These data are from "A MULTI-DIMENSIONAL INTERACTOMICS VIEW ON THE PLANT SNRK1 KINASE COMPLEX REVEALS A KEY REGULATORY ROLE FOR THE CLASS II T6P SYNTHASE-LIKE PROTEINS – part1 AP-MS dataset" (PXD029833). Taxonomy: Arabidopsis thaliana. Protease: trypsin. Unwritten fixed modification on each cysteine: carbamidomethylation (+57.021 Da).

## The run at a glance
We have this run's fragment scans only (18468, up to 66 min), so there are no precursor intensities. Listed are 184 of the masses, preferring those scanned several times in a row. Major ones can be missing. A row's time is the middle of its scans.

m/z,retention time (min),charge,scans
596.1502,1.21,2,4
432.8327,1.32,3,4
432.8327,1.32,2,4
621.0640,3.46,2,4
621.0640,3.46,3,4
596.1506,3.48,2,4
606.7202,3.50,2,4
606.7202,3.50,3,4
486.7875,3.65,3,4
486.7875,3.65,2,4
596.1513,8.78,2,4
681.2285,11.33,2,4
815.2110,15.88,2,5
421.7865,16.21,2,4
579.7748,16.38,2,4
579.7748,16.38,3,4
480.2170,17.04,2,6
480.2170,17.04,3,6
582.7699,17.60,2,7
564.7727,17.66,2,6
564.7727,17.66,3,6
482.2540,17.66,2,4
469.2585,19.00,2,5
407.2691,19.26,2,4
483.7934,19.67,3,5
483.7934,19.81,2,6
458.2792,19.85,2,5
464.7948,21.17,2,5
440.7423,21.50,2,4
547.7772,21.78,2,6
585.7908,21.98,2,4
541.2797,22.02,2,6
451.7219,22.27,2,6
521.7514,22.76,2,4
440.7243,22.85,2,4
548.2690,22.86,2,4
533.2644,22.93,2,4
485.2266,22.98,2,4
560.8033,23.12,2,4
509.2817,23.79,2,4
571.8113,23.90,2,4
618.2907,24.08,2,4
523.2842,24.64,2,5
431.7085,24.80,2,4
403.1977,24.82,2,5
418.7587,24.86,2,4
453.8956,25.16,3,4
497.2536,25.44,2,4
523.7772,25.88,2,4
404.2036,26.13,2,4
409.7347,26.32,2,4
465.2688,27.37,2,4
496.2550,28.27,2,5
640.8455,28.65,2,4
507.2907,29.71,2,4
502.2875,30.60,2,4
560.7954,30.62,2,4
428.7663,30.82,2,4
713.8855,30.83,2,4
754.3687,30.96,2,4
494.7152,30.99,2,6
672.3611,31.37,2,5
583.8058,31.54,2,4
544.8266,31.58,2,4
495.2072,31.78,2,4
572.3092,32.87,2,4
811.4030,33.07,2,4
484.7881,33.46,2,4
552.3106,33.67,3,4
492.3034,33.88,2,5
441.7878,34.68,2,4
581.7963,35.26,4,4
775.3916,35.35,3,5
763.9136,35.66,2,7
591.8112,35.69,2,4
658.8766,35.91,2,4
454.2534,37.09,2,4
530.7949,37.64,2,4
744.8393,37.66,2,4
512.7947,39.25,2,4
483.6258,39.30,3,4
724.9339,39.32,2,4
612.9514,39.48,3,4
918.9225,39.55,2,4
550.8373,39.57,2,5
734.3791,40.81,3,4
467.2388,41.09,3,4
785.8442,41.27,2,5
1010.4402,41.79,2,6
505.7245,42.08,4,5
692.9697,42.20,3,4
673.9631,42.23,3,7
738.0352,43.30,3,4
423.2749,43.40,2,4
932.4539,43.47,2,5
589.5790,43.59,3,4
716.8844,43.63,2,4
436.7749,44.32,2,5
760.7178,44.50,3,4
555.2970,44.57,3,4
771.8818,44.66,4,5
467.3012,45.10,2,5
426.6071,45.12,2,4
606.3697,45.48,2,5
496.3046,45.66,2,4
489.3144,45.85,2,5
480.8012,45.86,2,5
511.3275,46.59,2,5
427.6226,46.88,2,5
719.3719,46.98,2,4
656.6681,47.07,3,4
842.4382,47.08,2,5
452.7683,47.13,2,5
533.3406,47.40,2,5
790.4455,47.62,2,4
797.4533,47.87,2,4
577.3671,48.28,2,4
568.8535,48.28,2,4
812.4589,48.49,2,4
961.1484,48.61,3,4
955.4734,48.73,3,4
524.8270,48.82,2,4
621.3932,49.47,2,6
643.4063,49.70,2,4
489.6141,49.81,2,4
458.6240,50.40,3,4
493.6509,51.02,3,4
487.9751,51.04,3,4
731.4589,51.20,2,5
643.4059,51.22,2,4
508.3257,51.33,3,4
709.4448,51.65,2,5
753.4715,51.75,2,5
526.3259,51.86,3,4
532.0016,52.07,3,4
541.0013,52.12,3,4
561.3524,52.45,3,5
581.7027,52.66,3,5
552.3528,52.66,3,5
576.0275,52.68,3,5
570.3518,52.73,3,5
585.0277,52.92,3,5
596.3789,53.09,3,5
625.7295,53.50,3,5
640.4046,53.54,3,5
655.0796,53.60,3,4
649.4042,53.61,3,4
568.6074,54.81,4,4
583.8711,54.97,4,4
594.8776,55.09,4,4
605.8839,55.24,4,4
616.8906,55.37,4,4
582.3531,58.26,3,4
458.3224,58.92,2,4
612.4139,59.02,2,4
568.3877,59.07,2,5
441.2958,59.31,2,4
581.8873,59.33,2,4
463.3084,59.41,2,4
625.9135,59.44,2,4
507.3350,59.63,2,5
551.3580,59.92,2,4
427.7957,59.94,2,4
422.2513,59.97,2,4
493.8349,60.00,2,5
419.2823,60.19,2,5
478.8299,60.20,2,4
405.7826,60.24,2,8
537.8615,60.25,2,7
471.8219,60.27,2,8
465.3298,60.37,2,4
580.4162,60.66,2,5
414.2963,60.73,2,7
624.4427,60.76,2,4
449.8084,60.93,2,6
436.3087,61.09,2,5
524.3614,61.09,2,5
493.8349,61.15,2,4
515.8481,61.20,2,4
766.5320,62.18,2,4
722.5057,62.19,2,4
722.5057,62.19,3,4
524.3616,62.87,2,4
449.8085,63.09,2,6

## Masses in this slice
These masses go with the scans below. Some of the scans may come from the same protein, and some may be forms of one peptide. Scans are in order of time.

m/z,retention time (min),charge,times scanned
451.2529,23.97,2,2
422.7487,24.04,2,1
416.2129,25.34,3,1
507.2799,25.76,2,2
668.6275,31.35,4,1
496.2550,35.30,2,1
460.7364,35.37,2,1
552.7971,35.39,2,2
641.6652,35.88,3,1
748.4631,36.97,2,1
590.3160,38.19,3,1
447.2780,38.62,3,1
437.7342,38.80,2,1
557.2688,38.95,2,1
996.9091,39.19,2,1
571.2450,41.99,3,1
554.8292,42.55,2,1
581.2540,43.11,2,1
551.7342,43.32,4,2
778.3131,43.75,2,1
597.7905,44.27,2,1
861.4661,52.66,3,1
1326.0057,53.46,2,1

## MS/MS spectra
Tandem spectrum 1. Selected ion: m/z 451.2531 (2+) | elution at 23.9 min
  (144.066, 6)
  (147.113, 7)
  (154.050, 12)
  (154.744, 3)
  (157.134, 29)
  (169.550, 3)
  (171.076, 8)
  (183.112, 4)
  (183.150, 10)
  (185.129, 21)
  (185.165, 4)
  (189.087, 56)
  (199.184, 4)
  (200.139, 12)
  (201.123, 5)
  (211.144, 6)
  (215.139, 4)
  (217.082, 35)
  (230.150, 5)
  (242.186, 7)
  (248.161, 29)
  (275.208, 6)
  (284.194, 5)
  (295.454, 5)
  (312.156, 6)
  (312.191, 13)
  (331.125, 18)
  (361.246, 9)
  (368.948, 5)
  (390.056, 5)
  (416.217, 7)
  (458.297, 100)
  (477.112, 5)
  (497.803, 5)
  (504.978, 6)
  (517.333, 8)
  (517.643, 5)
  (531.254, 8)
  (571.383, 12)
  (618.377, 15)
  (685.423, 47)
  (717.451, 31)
Interpreted peaks: y1 at 147.113, internal IP-CO at 183.150, a2 at 189.087, internal IP at 211.144, internal IT at 215.139, b2 at 217.082, y2-H2O at 230.150, y2 at 248.161, internal PIT at 312.191, b3 at 331.125, y3 at 361.246, y4 at 458.297, y5 at 571.383, y6 at 685.423
ID: SENIPITK
Reliability: 99%
Source protein: Ribosomal protein L1p/L10e family (C24_LOCUS10609, A0A5S9X6F2)

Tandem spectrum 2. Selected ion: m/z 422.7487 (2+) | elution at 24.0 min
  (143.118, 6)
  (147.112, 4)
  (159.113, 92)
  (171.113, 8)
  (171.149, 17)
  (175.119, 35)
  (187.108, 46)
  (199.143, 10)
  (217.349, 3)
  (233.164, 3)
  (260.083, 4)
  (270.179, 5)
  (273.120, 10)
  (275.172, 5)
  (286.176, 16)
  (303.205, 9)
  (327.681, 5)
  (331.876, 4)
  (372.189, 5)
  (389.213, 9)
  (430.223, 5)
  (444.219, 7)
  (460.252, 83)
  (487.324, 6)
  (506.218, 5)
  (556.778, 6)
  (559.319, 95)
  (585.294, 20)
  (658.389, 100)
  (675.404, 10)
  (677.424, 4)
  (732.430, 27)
Interpreted peaks: internal VA-CO at 143.118, a2 at 159.113, internal VA at 171.113, internal VV-CO at 171.149, y1 at 175.119, b2 at 187.108, internal VV at 199.143, internal VVA at 270.179, y2-NH3 at 273.120, b3 at 286.176, y3-NH3 at 372.189, y3 at 389.213, y4 at 460.252, y5 at 559.319, y6 at 658.389
ID: SVVVAVDR
Reliability: 98%
Source protein: Small ribosomal subunit protein uS17c (AN1_LOCUS4058, A0A654EH23)

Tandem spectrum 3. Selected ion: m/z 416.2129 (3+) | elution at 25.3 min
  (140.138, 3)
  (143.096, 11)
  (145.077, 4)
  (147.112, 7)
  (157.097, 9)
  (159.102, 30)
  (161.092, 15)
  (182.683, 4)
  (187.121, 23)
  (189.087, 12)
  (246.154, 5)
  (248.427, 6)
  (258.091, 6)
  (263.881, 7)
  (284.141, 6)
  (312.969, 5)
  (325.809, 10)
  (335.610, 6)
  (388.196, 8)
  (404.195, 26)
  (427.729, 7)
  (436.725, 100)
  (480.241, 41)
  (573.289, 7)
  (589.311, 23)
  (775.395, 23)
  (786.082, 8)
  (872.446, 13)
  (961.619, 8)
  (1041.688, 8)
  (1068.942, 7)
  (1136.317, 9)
Interpreted peaks: y1 at 147.112, a2 at 161.092, b2 at 189.087, internal PC at 258.091, internal PW at 284.141, y6^2 at 388.196, y3 at 404.195, y7^2 at 436.725, y8^2 at 480.241, y10^2 at 573.289, y5 at 589.311, y6 at 775.395, y7 at 872.446
ID: TSVSPWGKPCK
Reliability: 99%
Source protein: Large ribosomal subunit protein uL2my, C-terminal part (RPL2-C, Q8VZU4)

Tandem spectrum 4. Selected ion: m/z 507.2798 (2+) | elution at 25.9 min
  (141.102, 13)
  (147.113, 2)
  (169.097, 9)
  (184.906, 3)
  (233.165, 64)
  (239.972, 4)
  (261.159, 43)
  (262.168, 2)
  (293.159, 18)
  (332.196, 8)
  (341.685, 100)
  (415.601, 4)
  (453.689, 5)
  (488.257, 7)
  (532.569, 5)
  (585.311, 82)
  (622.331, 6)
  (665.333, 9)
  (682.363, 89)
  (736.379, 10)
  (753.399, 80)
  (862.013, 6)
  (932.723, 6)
Interpreted peaks: internal AP-CO at 141.102, internal AP at 169.097, a2 at 233.165, b2 at 261.159, y5^2 at 293.159, b3 at 332.196, y6^2 at 341.685, y4 at 488.257, y5 at 585.311, y6-NH3 at 665.333, y6 at 682.363, y7-NH3 at 736.379, y7 at 753.399
ID: FIAPPAQNR
Reliability: 99%
Source protein: Ribosome maturation factor (At4g10970, A0A384LC44)

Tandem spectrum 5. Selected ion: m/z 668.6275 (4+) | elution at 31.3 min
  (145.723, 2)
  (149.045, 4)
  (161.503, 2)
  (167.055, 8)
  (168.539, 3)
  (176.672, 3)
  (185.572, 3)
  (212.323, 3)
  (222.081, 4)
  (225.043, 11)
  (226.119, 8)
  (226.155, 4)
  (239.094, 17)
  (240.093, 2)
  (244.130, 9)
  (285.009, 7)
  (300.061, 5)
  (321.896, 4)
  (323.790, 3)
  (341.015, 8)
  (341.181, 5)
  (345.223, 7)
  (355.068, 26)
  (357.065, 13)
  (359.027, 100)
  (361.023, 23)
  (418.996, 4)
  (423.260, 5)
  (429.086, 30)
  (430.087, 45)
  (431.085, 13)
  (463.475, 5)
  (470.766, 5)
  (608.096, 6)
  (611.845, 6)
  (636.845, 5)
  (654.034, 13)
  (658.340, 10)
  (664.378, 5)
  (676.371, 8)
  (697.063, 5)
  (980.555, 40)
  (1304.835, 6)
Interpreted peaks: b2-H2O at 226.119, b2 at 244.130, b3 at 341.181, y3 at 345.223, y9^2 at 470.766, y12^2 at 611.845, y19^3 at 654.034, y6 at 658.340, p-NH3^4 at 664.378, y19^2 at 980.555
ID: KDPDKKPSVNVIQGPKPGKPTDLGR
Reliability: 90%
Source protein: Clathrin light chain 1 (At2g20760, Q9SKU1)

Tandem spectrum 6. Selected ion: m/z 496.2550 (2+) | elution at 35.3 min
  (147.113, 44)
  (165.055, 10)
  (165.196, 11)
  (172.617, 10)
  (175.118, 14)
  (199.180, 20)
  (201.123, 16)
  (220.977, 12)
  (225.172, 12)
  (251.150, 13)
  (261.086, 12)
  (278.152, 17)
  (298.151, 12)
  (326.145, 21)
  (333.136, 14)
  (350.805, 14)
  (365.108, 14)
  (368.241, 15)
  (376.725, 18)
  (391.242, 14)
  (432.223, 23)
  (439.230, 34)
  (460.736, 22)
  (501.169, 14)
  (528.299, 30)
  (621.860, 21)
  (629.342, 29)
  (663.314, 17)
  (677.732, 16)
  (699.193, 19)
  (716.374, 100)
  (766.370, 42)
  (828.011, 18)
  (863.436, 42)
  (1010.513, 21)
Interpreted peaks: y1 at 147.113, internal HL at 251.150, y2 at 278.152, internal STH at 326.145, y3 at 391.242, y7^2 at 432.223, internal STHL at 439.230, y8^2 at 460.736, y4 at 528.299, y5 at 629.342, y6 at 716.374, y7 at 863.436
ID: AGFSTHLMK
Reliability: 99%
Source protein: Small ribosomal subunit protein eS17z (RPS17A, P49205) (or a close relative)

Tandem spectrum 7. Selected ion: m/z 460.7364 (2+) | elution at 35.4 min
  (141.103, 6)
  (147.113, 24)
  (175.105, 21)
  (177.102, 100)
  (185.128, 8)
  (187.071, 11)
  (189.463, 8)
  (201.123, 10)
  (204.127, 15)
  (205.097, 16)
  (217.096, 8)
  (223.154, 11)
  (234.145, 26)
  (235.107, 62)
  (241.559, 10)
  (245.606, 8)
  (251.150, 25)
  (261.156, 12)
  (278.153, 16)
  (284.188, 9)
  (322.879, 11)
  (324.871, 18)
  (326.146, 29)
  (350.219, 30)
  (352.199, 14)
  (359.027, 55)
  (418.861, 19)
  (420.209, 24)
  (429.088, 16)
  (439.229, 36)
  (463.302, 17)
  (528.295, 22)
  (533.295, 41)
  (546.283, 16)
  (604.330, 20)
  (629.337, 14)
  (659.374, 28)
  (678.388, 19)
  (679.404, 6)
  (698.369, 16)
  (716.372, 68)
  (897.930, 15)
Relative to scan 6, the neutral mass is about 71.04 Da lighter. The peaks in common include scan 6's y1, y2, y4, y5 and y6.
Interpreted peaks: y1 at 147.113, a2 at 177.102, b2 at 205.097, y2 at 278.153, internal STH at 326.146, internal THL at 352.199, internal STHL at 439.229, y4 at 528.295, y5 at 629.337, y6-H2O at 698.369, y6 at 716.372
ID: GFSTHLMK
Reliability: 98%
Source protein: Small ribosomal subunit protein eS17z (RPS17A, P49205) (or a close relative)

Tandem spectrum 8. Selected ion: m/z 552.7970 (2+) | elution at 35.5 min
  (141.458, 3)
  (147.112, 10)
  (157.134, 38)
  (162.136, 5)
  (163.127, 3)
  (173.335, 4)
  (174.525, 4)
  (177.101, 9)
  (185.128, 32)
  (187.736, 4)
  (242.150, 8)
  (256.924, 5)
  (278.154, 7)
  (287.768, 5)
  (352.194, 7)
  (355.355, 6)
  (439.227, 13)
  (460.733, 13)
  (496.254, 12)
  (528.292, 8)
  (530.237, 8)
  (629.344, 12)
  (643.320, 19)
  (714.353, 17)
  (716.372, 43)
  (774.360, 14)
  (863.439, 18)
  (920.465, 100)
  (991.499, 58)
Against scan 6, this peptide measures about 113.08 Da heavier. Shared peaks include that scan's y1, y2, y4, y5, y6, y7 and y8^2.
Interpreted peaks: y1 at 147.112, a2 at 157.134, b2 at 185.128, b3 at 242.150, y2 at 278.154, internal THL at 352.194, internal STHL at 439.227, y8^2 at 460.733, y9^2 at 496.254, y4 at 528.292, y5 at 629.344, b7 at 714.353, y6 at 716.372, y7 at 863.439, y8 at 920.465, y9 at 991.499
ID: IAGFSTHLMK
Reliability: 99%
Source protein: Small ribosomal subunit protein eS17z (RPS17A, P49205) (or a close relative)

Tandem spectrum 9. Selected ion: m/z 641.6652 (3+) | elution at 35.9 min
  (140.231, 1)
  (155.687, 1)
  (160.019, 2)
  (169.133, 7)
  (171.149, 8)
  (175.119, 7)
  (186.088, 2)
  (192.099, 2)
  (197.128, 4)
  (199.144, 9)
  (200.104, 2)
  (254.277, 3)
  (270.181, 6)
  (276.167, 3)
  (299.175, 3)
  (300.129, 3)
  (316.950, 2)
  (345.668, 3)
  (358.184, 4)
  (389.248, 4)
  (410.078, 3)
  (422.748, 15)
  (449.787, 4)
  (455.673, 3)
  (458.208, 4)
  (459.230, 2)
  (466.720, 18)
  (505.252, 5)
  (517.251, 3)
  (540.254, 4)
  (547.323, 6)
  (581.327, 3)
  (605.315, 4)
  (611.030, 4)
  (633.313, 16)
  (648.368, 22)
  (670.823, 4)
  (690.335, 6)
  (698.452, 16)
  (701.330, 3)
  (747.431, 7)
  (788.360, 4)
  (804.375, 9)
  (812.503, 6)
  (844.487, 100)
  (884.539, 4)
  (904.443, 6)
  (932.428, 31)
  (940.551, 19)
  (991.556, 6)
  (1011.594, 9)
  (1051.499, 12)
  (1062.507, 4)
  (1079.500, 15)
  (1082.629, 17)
Interpreted peaks: internal PV-CO at 169.133, y1 at 175.119, internal QG at 186.088, internal PV at 197.128, internal QGN at 300.129, b6^2 at 345.668, b3 at 358.184, y8^2 at 422.748, b8-NH3^2 at 458.208, b8^2 at 466.720, b4 at 505.252, b9^2 at 540.254, y5 at 547.323, a5 at 605.315, b5 at 633.313, y6 at 648.368, b6 at 690.335, y7 at 747.431, b7 at 804.375, y8 at 844.487, a8 at 904.443, b8 at 932.428, y9 at 991.556, b9 at 1079.500
ID: RSNFQGNQFPVTTTVAR
Reliability: 99%
Source protein: Ribosome maturation factor (At4g10970, A0A384LC44)
Another precursor seems to contribute: VVAAGANPVLITR, 2+, precursor 640.89. Ions: b2 at 199.144, b3 at 270.181, y2 at 276.167, y3 at 389.248, y6 at 698.452, y7 at 812.503, y9 at 940.551, y10 at 1011.594, y11 at 1082.629

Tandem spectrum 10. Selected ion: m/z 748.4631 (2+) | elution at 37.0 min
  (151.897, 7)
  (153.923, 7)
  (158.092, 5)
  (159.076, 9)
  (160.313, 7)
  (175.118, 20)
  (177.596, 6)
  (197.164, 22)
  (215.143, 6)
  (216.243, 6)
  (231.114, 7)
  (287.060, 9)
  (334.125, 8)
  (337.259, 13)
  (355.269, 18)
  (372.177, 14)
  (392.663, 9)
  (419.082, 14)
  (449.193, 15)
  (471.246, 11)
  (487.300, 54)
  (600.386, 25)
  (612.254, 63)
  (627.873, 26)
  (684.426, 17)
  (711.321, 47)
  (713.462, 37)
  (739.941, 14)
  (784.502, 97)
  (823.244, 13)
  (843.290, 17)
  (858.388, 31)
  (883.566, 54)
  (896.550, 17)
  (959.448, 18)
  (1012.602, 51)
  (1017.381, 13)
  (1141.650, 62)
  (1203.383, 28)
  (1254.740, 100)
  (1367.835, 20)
Interpreted peaks: y1-NH3 at 158.092, y1 at 175.118, b3-H2O at 337.259, b3 at 355.269, internal LEE at 372.177, internal LEEV at 471.246, y4 at 487.300, y5 at 600.386, y11^2 at 627.873, y12^2 at 684.426, y6 at 713.462, p-NH3^2 at 739.941, y7 at 784.502, y8 at 883.566, b8 at 896.550, y9 at 1012.602, y10 at 1141.650, y11 at 1254.740, y12 at 1367.835
ID: KILEEVAIIPSKR
Reliability: 99%
Source protein: Small ribosomal subunit protein eS17z (RPS17A, P49205) (or a close relative)

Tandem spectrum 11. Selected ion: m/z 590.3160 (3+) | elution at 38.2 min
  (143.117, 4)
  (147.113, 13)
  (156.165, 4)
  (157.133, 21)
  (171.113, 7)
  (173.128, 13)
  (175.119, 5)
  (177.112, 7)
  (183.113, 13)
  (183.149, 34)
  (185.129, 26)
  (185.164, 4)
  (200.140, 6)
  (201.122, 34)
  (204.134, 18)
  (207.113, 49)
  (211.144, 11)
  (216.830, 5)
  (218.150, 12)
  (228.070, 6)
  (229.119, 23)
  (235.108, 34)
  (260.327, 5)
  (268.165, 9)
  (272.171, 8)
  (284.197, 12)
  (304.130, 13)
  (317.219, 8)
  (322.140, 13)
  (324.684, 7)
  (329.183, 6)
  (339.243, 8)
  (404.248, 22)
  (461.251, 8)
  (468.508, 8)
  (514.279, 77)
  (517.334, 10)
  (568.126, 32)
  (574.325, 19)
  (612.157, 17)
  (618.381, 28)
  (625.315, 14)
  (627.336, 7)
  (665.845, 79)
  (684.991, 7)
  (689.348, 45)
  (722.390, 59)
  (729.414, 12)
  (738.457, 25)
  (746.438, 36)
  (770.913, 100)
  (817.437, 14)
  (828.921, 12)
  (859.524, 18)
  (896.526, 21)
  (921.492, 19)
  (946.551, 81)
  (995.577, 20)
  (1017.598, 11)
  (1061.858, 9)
Interpreted peaks: y1 at 147.113, y2-H2O at 200.140, a2 at 201.122, y2 at 218.150, b2 at 229.119, internal PLG at 268.165, y10-H2O^2 at 514.279, y6 at 574.325, internal PLGVEE at 625.315, y13^2 at 665.845, y7 at 689.348, y14^2 at 722.390, y15^2 at 770.913, y8 at 817.437
ID: IDPLGVEEVKN(+0.98)GEGLAK
Reliability: 98%
Source protein: Ribosomal protein L1p/L10e family (C24_LOCUS10609, A0A5S9X6F2)

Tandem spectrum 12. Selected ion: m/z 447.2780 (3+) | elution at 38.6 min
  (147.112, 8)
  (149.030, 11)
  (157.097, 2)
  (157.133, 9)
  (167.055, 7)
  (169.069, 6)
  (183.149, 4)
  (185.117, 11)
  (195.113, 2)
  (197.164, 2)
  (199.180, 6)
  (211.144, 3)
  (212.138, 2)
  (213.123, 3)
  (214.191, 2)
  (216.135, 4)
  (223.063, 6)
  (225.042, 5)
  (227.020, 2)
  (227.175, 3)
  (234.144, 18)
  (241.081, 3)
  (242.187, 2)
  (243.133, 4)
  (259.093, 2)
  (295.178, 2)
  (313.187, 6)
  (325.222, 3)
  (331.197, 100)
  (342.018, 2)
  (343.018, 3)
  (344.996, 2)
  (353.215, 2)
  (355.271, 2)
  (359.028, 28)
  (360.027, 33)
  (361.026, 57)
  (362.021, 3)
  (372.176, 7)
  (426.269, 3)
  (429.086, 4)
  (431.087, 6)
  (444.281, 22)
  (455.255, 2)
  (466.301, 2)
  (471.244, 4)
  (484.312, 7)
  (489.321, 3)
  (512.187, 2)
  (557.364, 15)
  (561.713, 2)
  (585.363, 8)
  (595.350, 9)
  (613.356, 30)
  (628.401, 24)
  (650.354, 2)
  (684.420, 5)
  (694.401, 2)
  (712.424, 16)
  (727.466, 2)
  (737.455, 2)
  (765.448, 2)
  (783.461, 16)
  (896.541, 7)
Compared with scan 10, the neutral mass is about 156.10 Da lighter. Recurring here: scan 10's b3 and b8. Shifted by that mass: that scan's y4 to 331.197 (y3 here), y5 to 444.281 (y4 here), y6 to 557.364 (y5 here), y7 to 628.401 (y6 here), y8 to 727.466 (y7 here).
Interpreted peaks: y1 at 147.112, y3-H2O^2 at 157.097, internal IP-CO at 183.149, internal IL-CO at 199.180, internal IP at 211.144, a2 at 214.191, y2-H2O at 216.135, internal IL at 227.175, y2 at 234.144, internal EE-H2O at 241.081, b2 at 242.187, internal LE at 243.133, internal EE at 259.093, y3-H2O at 313.187, y3 at 331.197, b3 at 355.271, internal LEE at 372.176, y4-H2O at 426.269, y4 at 444.281, b4-H2O at 466.301, internal LEEV at 471.244, b4 at 484.312, y5 at 557.364, a5 at 585.363, b5-H2O at 595.350, b5 at 613.356, y6 at 628.401, b6 at 712.424, y7 at 727.466, b7-H2O at 765.448, b7 at 783.461, b8 at 896.541
ID: KILEEVAIIPSK
Reliability: 99%
Source protein: Small ribosomal subunit protein eS17z (RPS17A, P49205) (or a close relative)

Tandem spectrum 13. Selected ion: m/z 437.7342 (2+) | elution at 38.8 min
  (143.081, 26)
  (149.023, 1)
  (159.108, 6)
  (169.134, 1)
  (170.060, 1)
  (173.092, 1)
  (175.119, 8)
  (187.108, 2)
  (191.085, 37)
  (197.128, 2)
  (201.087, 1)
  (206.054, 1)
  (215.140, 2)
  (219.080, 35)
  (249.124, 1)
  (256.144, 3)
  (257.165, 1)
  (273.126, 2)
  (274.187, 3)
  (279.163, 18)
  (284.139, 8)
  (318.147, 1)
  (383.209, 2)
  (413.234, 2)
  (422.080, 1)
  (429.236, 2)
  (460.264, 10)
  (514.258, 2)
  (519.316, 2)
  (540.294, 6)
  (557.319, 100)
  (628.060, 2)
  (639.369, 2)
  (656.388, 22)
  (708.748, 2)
Interpreted peaks: internal VP-CO at 169.134, y1 at 175.119, a2 at 191.085, internal VP at 197.128, b2 at 219.080, internal PW-CO at 256.144, y2 at 274.187, y4^2 at 279.163, internal PW at 284.139, b3 at 318.147, internal VPW at 383.209, y3 at 460.264, y4-NH3 at 540.294, y4 at 557.319, y5 at 656.388
ID: SMVPWVR
Reliability: 99%
Source protein: Ribosome maturation factor (At4g10970, A0A384LC44)

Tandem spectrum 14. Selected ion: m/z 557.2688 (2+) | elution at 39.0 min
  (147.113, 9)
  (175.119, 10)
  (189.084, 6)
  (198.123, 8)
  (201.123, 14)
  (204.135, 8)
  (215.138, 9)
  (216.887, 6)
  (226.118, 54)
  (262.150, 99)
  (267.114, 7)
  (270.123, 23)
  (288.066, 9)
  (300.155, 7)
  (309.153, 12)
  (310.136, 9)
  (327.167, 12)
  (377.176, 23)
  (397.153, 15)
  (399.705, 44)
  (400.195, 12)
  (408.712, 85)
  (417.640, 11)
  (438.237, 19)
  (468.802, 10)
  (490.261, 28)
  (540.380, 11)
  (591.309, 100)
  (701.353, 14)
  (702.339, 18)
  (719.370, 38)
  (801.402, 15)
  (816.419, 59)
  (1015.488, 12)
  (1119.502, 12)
Interpreted peaks: y1 at 175.119, internal PQ-CO at 198.123, internal TL at 215.138, internal PQ at 226.118, y2 at 262.150, a2 at 270.123, internal PQT-H2O at 309.153, internal PQT at 327.167, y3 at 377.176, y7-H2O^2 at 399.705, y7-NH3^2 at 400.195, y7^2 at 408.712, y4 at 490.261, y5 at 591.309, y6-H2O at 701.353, y6-NH3 at 702.339, y6 at 719.370, y7 at 816.419
ID: (-17.03)-QWPQTLDSR
Reliability: 99%
Source protein: Ribosome maturation factor (At4g10970, A0A384LC44)

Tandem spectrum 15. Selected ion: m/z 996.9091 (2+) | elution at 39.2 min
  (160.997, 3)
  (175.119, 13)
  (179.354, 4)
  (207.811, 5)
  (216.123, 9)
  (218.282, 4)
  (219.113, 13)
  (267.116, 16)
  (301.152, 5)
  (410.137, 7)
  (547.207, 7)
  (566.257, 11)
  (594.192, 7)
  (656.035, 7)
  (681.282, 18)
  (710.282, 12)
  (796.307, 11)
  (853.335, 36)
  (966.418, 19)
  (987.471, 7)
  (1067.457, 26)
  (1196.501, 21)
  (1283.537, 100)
Interpreted peaks: y1 at 175.119, a2 at 267.116, internal SNV at 301.152, b3 at 410.137, y4 at 566.257, b5-NH3 at 594.192, y5 at 681.282, b6 at 710.282, y6 at 796.307, y7 at 853.335, y8 at 966.418, y9 at 1067.457, y10 at 1196.501, y11 at 1283.537
ID: YMDSNVSETLGDDEFDR
Reliability: 99%
Source protein: Ribosomal protein L1p/L10e family (C24_LOCUS10609, A0A5S9X6F2)

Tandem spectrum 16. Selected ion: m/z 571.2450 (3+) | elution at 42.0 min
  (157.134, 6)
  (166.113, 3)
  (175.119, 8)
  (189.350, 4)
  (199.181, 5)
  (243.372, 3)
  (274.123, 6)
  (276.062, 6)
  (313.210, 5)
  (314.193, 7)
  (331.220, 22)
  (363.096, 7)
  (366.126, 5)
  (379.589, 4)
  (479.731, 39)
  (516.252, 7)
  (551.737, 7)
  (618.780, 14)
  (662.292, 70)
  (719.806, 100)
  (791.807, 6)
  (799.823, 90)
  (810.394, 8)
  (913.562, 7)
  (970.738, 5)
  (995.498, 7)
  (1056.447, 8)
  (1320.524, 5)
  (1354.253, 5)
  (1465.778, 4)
Interpreted peaks: y2^2 at 166.113, y1 at 175.119, b2 at 274.123, y2-H2O at 313.210, y2-NH3 at 314.193, y2 at 331.220, internal CDS at 363.096, internal DSY at 366.126, y7^2 at 479.731, y4-NH3 at 516.252, y9^2 at 618.780, y10^2 at 662.292, y11^2 at 719.806, y12^2 at 799.823, y6-NH3 at 810.394, y8-NH3 at 1056.447
ID: LCDSYDMFFSDRR
Reliability: 99%
Source protein: Ribosomal protein L1p/L10e family (C24_LOCUS10609, A0A5S9X6F2)

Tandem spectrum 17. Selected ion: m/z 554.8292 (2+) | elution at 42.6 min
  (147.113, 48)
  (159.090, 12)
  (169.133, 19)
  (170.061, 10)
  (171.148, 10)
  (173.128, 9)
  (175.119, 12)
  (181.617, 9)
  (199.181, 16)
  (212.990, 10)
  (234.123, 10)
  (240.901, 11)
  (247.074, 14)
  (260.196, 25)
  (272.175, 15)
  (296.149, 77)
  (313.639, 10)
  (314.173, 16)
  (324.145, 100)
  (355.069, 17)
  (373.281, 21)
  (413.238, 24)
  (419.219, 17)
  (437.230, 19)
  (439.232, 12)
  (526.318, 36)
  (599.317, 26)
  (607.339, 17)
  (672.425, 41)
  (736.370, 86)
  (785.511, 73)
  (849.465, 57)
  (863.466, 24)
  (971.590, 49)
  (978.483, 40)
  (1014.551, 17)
Interpreted peaks: y1 at 147.113, W immonium at 159.090, y2 at 260.196, a2 at 296.149, internal AEI at 314.173, b2 at 324.145, y3 at 373.281, internal IVAE at 413.238, b3-H2O at 419.219, b3 at 437.230, b5 at 607.339, y6 at 672.425, b6 at 736.370, y7 at 785.511, b7 at 849.465, y8 at 971.590
ID: HWIVAEIIK
Reliability: 99%
Source protein: Small ribosomal subunit protein uS17c (AN1_LOCUS4058, A0A654EH23)

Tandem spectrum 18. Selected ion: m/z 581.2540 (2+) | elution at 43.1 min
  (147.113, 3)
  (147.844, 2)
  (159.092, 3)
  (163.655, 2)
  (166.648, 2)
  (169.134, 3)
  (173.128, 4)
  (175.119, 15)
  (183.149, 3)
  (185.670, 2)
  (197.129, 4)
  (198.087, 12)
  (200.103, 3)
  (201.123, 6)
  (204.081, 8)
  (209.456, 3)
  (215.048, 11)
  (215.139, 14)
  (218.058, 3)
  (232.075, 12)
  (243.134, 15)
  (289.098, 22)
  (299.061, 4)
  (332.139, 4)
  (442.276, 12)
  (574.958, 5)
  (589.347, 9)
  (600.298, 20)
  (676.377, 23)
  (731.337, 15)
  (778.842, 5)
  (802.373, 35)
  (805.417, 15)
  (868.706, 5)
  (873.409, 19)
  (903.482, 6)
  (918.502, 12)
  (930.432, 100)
Interpreted peaks: y1 at 175.119, internal GAA at 200.103, a2 at 204.081, internal CG at 218.058, b2 at 232.075, b3 at 289.098, y4 at 600.298, y5 at 731.337, y6 at 802.373, y7 at 873.409, y8 at 930.432
ID: ACGAAMFFMR
Reliability: 99%
Source protein: Ribosomal protein L1p/L10e family (C24_LOCUS10609, A0A5S9X6F2)

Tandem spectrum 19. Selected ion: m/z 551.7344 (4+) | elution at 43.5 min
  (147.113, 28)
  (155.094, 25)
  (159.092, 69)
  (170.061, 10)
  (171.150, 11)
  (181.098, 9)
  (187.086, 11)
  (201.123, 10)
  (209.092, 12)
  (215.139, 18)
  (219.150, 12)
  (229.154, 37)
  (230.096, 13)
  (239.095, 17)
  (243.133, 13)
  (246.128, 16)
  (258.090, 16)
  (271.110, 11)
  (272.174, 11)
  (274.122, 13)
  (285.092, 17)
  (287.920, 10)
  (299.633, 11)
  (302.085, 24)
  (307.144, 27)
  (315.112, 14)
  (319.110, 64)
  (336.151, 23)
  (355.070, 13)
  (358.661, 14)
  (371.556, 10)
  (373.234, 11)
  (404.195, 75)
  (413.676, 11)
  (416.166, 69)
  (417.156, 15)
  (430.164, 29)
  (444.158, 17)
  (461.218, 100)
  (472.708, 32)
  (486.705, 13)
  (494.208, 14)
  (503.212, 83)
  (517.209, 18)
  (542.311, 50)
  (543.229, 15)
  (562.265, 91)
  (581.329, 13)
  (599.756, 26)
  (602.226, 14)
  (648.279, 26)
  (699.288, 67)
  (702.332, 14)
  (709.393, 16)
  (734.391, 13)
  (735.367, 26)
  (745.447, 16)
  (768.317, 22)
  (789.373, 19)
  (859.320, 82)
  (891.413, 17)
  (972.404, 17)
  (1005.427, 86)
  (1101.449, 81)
Interpreted peaks: none
ID: unassigned

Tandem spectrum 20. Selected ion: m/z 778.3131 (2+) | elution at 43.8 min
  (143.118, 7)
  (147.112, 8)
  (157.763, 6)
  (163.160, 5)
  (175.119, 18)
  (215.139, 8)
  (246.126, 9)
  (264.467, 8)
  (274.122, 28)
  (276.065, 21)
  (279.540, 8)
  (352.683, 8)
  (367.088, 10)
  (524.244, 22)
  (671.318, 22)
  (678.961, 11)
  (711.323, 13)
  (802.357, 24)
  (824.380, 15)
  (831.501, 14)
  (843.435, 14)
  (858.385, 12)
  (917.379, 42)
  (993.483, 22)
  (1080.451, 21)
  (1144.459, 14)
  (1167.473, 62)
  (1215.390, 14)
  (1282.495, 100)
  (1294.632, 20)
Interpreted peaks: y1 at 175.119, a2 at 246.126, b2 at 274.122, internal CD at 276.065, y4 at 524.244, y5 at 671.318, y6 at 802.357, y7 at 917.379, y8 at 1080.451, y9 at 1167.473, y10 at 1282.495
ID: LCDSYDMFFSDR
Reliability: 99%
Source protein: Ribosomal protein L1p/L10e family (C24_LOCUS10609, A0A5S9X6F2)

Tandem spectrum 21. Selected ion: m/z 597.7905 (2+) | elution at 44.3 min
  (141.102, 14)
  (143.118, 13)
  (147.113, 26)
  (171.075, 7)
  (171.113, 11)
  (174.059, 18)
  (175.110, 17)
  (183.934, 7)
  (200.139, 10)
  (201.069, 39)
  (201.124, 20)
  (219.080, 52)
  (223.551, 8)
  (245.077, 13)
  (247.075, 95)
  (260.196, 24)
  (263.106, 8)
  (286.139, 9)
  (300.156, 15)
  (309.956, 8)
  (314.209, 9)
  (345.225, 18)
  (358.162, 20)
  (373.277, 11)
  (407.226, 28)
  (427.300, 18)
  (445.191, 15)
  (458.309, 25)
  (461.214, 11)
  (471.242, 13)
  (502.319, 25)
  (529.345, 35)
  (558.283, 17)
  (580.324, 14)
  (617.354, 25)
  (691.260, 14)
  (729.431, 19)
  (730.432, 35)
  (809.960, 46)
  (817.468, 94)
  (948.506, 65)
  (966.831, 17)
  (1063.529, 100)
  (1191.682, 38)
Interpreted peaks: y1 at 147.113, internal SL at 201.124, a2 at 219.080, internal DE at 245.077, b2 at 247.075, y2 at 260.196, internal LDE at 358.162, y3 at 373.277, internal SLDE at 445.191, internal LDEI at 471.242, y4 at 502.319, y5 at 617.354, y6 at 730.432, y7 at 817.468, y8 at 948.506, y9 at 1063.529
ID: MDMSLDEIIK
Reliability: 99%
Source protein: Ribosome maturation factor (At4g10970, A0A384LC44)

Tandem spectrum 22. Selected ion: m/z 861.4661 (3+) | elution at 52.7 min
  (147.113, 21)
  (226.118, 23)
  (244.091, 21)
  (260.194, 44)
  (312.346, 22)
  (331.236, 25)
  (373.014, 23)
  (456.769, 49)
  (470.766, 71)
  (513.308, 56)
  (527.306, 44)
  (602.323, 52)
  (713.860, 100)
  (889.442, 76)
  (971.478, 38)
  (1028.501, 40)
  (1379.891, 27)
Interpreted peaks: y1 at 147.113, internal PQ at 226.118, y2 at 260.194, y3 at 331.236, b8^2 at 470.766, b9^2 at 527.306, b5 at 602.323, b12^2 at 713.860, b15^2 at 889.442
ID: SRTEKPQLLEEDGFFYLVVALK
Reliability: 90%
Source protein: Ribosomal protein L1p/L10e family (C24_LOCUS10609, A0A5S9X6F2)

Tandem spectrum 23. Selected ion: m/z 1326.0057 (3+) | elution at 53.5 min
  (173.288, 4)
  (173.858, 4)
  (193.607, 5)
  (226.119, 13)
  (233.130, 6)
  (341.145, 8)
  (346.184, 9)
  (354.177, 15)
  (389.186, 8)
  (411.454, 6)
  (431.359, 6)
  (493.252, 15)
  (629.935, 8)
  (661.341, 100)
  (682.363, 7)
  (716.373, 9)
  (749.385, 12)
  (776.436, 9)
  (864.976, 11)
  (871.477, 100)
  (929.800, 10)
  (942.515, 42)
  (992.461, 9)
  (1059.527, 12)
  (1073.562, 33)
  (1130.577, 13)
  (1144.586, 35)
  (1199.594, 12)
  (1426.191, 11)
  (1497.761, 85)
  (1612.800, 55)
Interpreted peaks: internal PQ at 226.119, internal DPQ at 341.145, y4 at 346.184, internal PQQ at 354.177, internal SLGM at 389.186, y5 at 493.252, y7 at 661.341, y15^2 at 749.385, y9 at 871.477, y10 at 942.515, y11 at 1073.562, b10 at 1130.577, y12 at 1144.586, b11-H2O at 1199.594, y15 at 1497.761, y16 at 1612.800
ID: VDKETLEMLASLGMSDTLGISAVDPQQAMAPIPAFGGGR picked at isotope +2
Reliability: 90%
Source protein: Small ribosomal subunit protein eS17z (RPS17A, P49205)

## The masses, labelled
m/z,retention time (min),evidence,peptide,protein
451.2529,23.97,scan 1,SENIPITK,Ribosomal protein L1p/L10e family (A0A5S9X6F2)
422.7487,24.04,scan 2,SVVVAVDR,Small ribosomal subunit protein uS17c (A0A654EH23)
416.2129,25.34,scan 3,TSVSPWGKPCK,RPL2-C
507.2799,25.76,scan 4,FIAPPAQNR,Ribosome maturation factor (A0A384LC44)
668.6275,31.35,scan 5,KDPDKKPSVNVIQGPKPGKPTDLGR,At2g20760
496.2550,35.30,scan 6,AGFSTHLMK,RPS17A (or a close relative)
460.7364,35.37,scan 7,GFSTHLMK,RPS17A (or a close relative)
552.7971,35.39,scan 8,IAGFSTHLMK,RPS17A (or a close relative)
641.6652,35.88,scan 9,RSNFQGNQFPVTTTVAR,Ribosome maturation factor (A0A384LC44)
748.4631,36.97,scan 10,KILEEVAIIPSKR,RPS17A (or a close relative)
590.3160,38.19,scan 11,IDPLGVEEVKN(+0.98)GEGLAK,Ribosomal protein L1p/L10e family (A0A5S9X6F2)
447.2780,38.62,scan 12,KILEEVAIIPSK,RPS17A (or a close relative)
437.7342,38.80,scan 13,SMVPWVR,Ribosome maturation factor (A0A384LC44)
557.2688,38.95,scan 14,(-17.03)-QWPQTLDSR,Ribosome maturation factor (A0A384LC44)
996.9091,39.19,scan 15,YMDSNVSETLGDDEFDR,Ribosomal protein L1p/L10e family (A0A5S9X6F2)
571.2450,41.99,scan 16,LCDSYDMFFSDRR,Ribosomal protein L1p/L10e family (A0A5S9X6F2)
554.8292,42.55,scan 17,HWIVAEIIK,Small ribosomal subunit protein uS17c (A0A654EH23)
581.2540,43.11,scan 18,ACGAAMFFMR,Ribosomal protein L1p/L10e family (A0A5S9X6F2)
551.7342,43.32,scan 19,not assigned,-
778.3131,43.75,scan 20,LCDSYDMFFSDR,Ribosomal protein L1p/L10e family (A0A5S9X6F2)
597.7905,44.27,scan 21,MDMSLDEIIK,Ribosome maturation factor (A0A384LC44)
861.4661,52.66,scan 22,SRTEKPQLLEEDGFFYLVVALK,Ribosomal protein L1p/L10e family (A0A5S9X6F2)
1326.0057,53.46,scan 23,VDKETLEMLASLGMSDTLGISAVDPQQAMAPIPAFGGGR picked at isotope +2,RPS17A

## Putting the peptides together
- Scans 1, 11, 15, 16, 18, 20 and 22: 7 peptides of Ribosomal protein L1p/L10e family (C24_LOCUS10609, A0A5S9X6F2). These scans cover residues 24-45, 97-104, 124-136, 173-182, 249-265 and 290-306 of its 372 residues.
- Scans 2 and 17: 2 peptides of Small ribosomal subunit protein uS17c (AN1_LOCUS4058, A0A654EH23). These scans cover residues 16-23 and 68-76 of its 119 residues.
- Scans 4, 9, 13, 14 and 21: 5 peptides of Ribosome maturation factor (At4g10970, A0A384LC44). These scans cover residues 19-28, 81-97, 122-130, 162-170 and 204-210 of its 217 residues.
- Scans 6, 7, 8, 10, 12 and 23: 6 peptides of Small ribosomal subunit protein eS17z (RPS17A, P49205). These scans cover residues 33-45, 50-59 and 98-136 of its 141 residues. 5 of the peptides could also come from a close relative.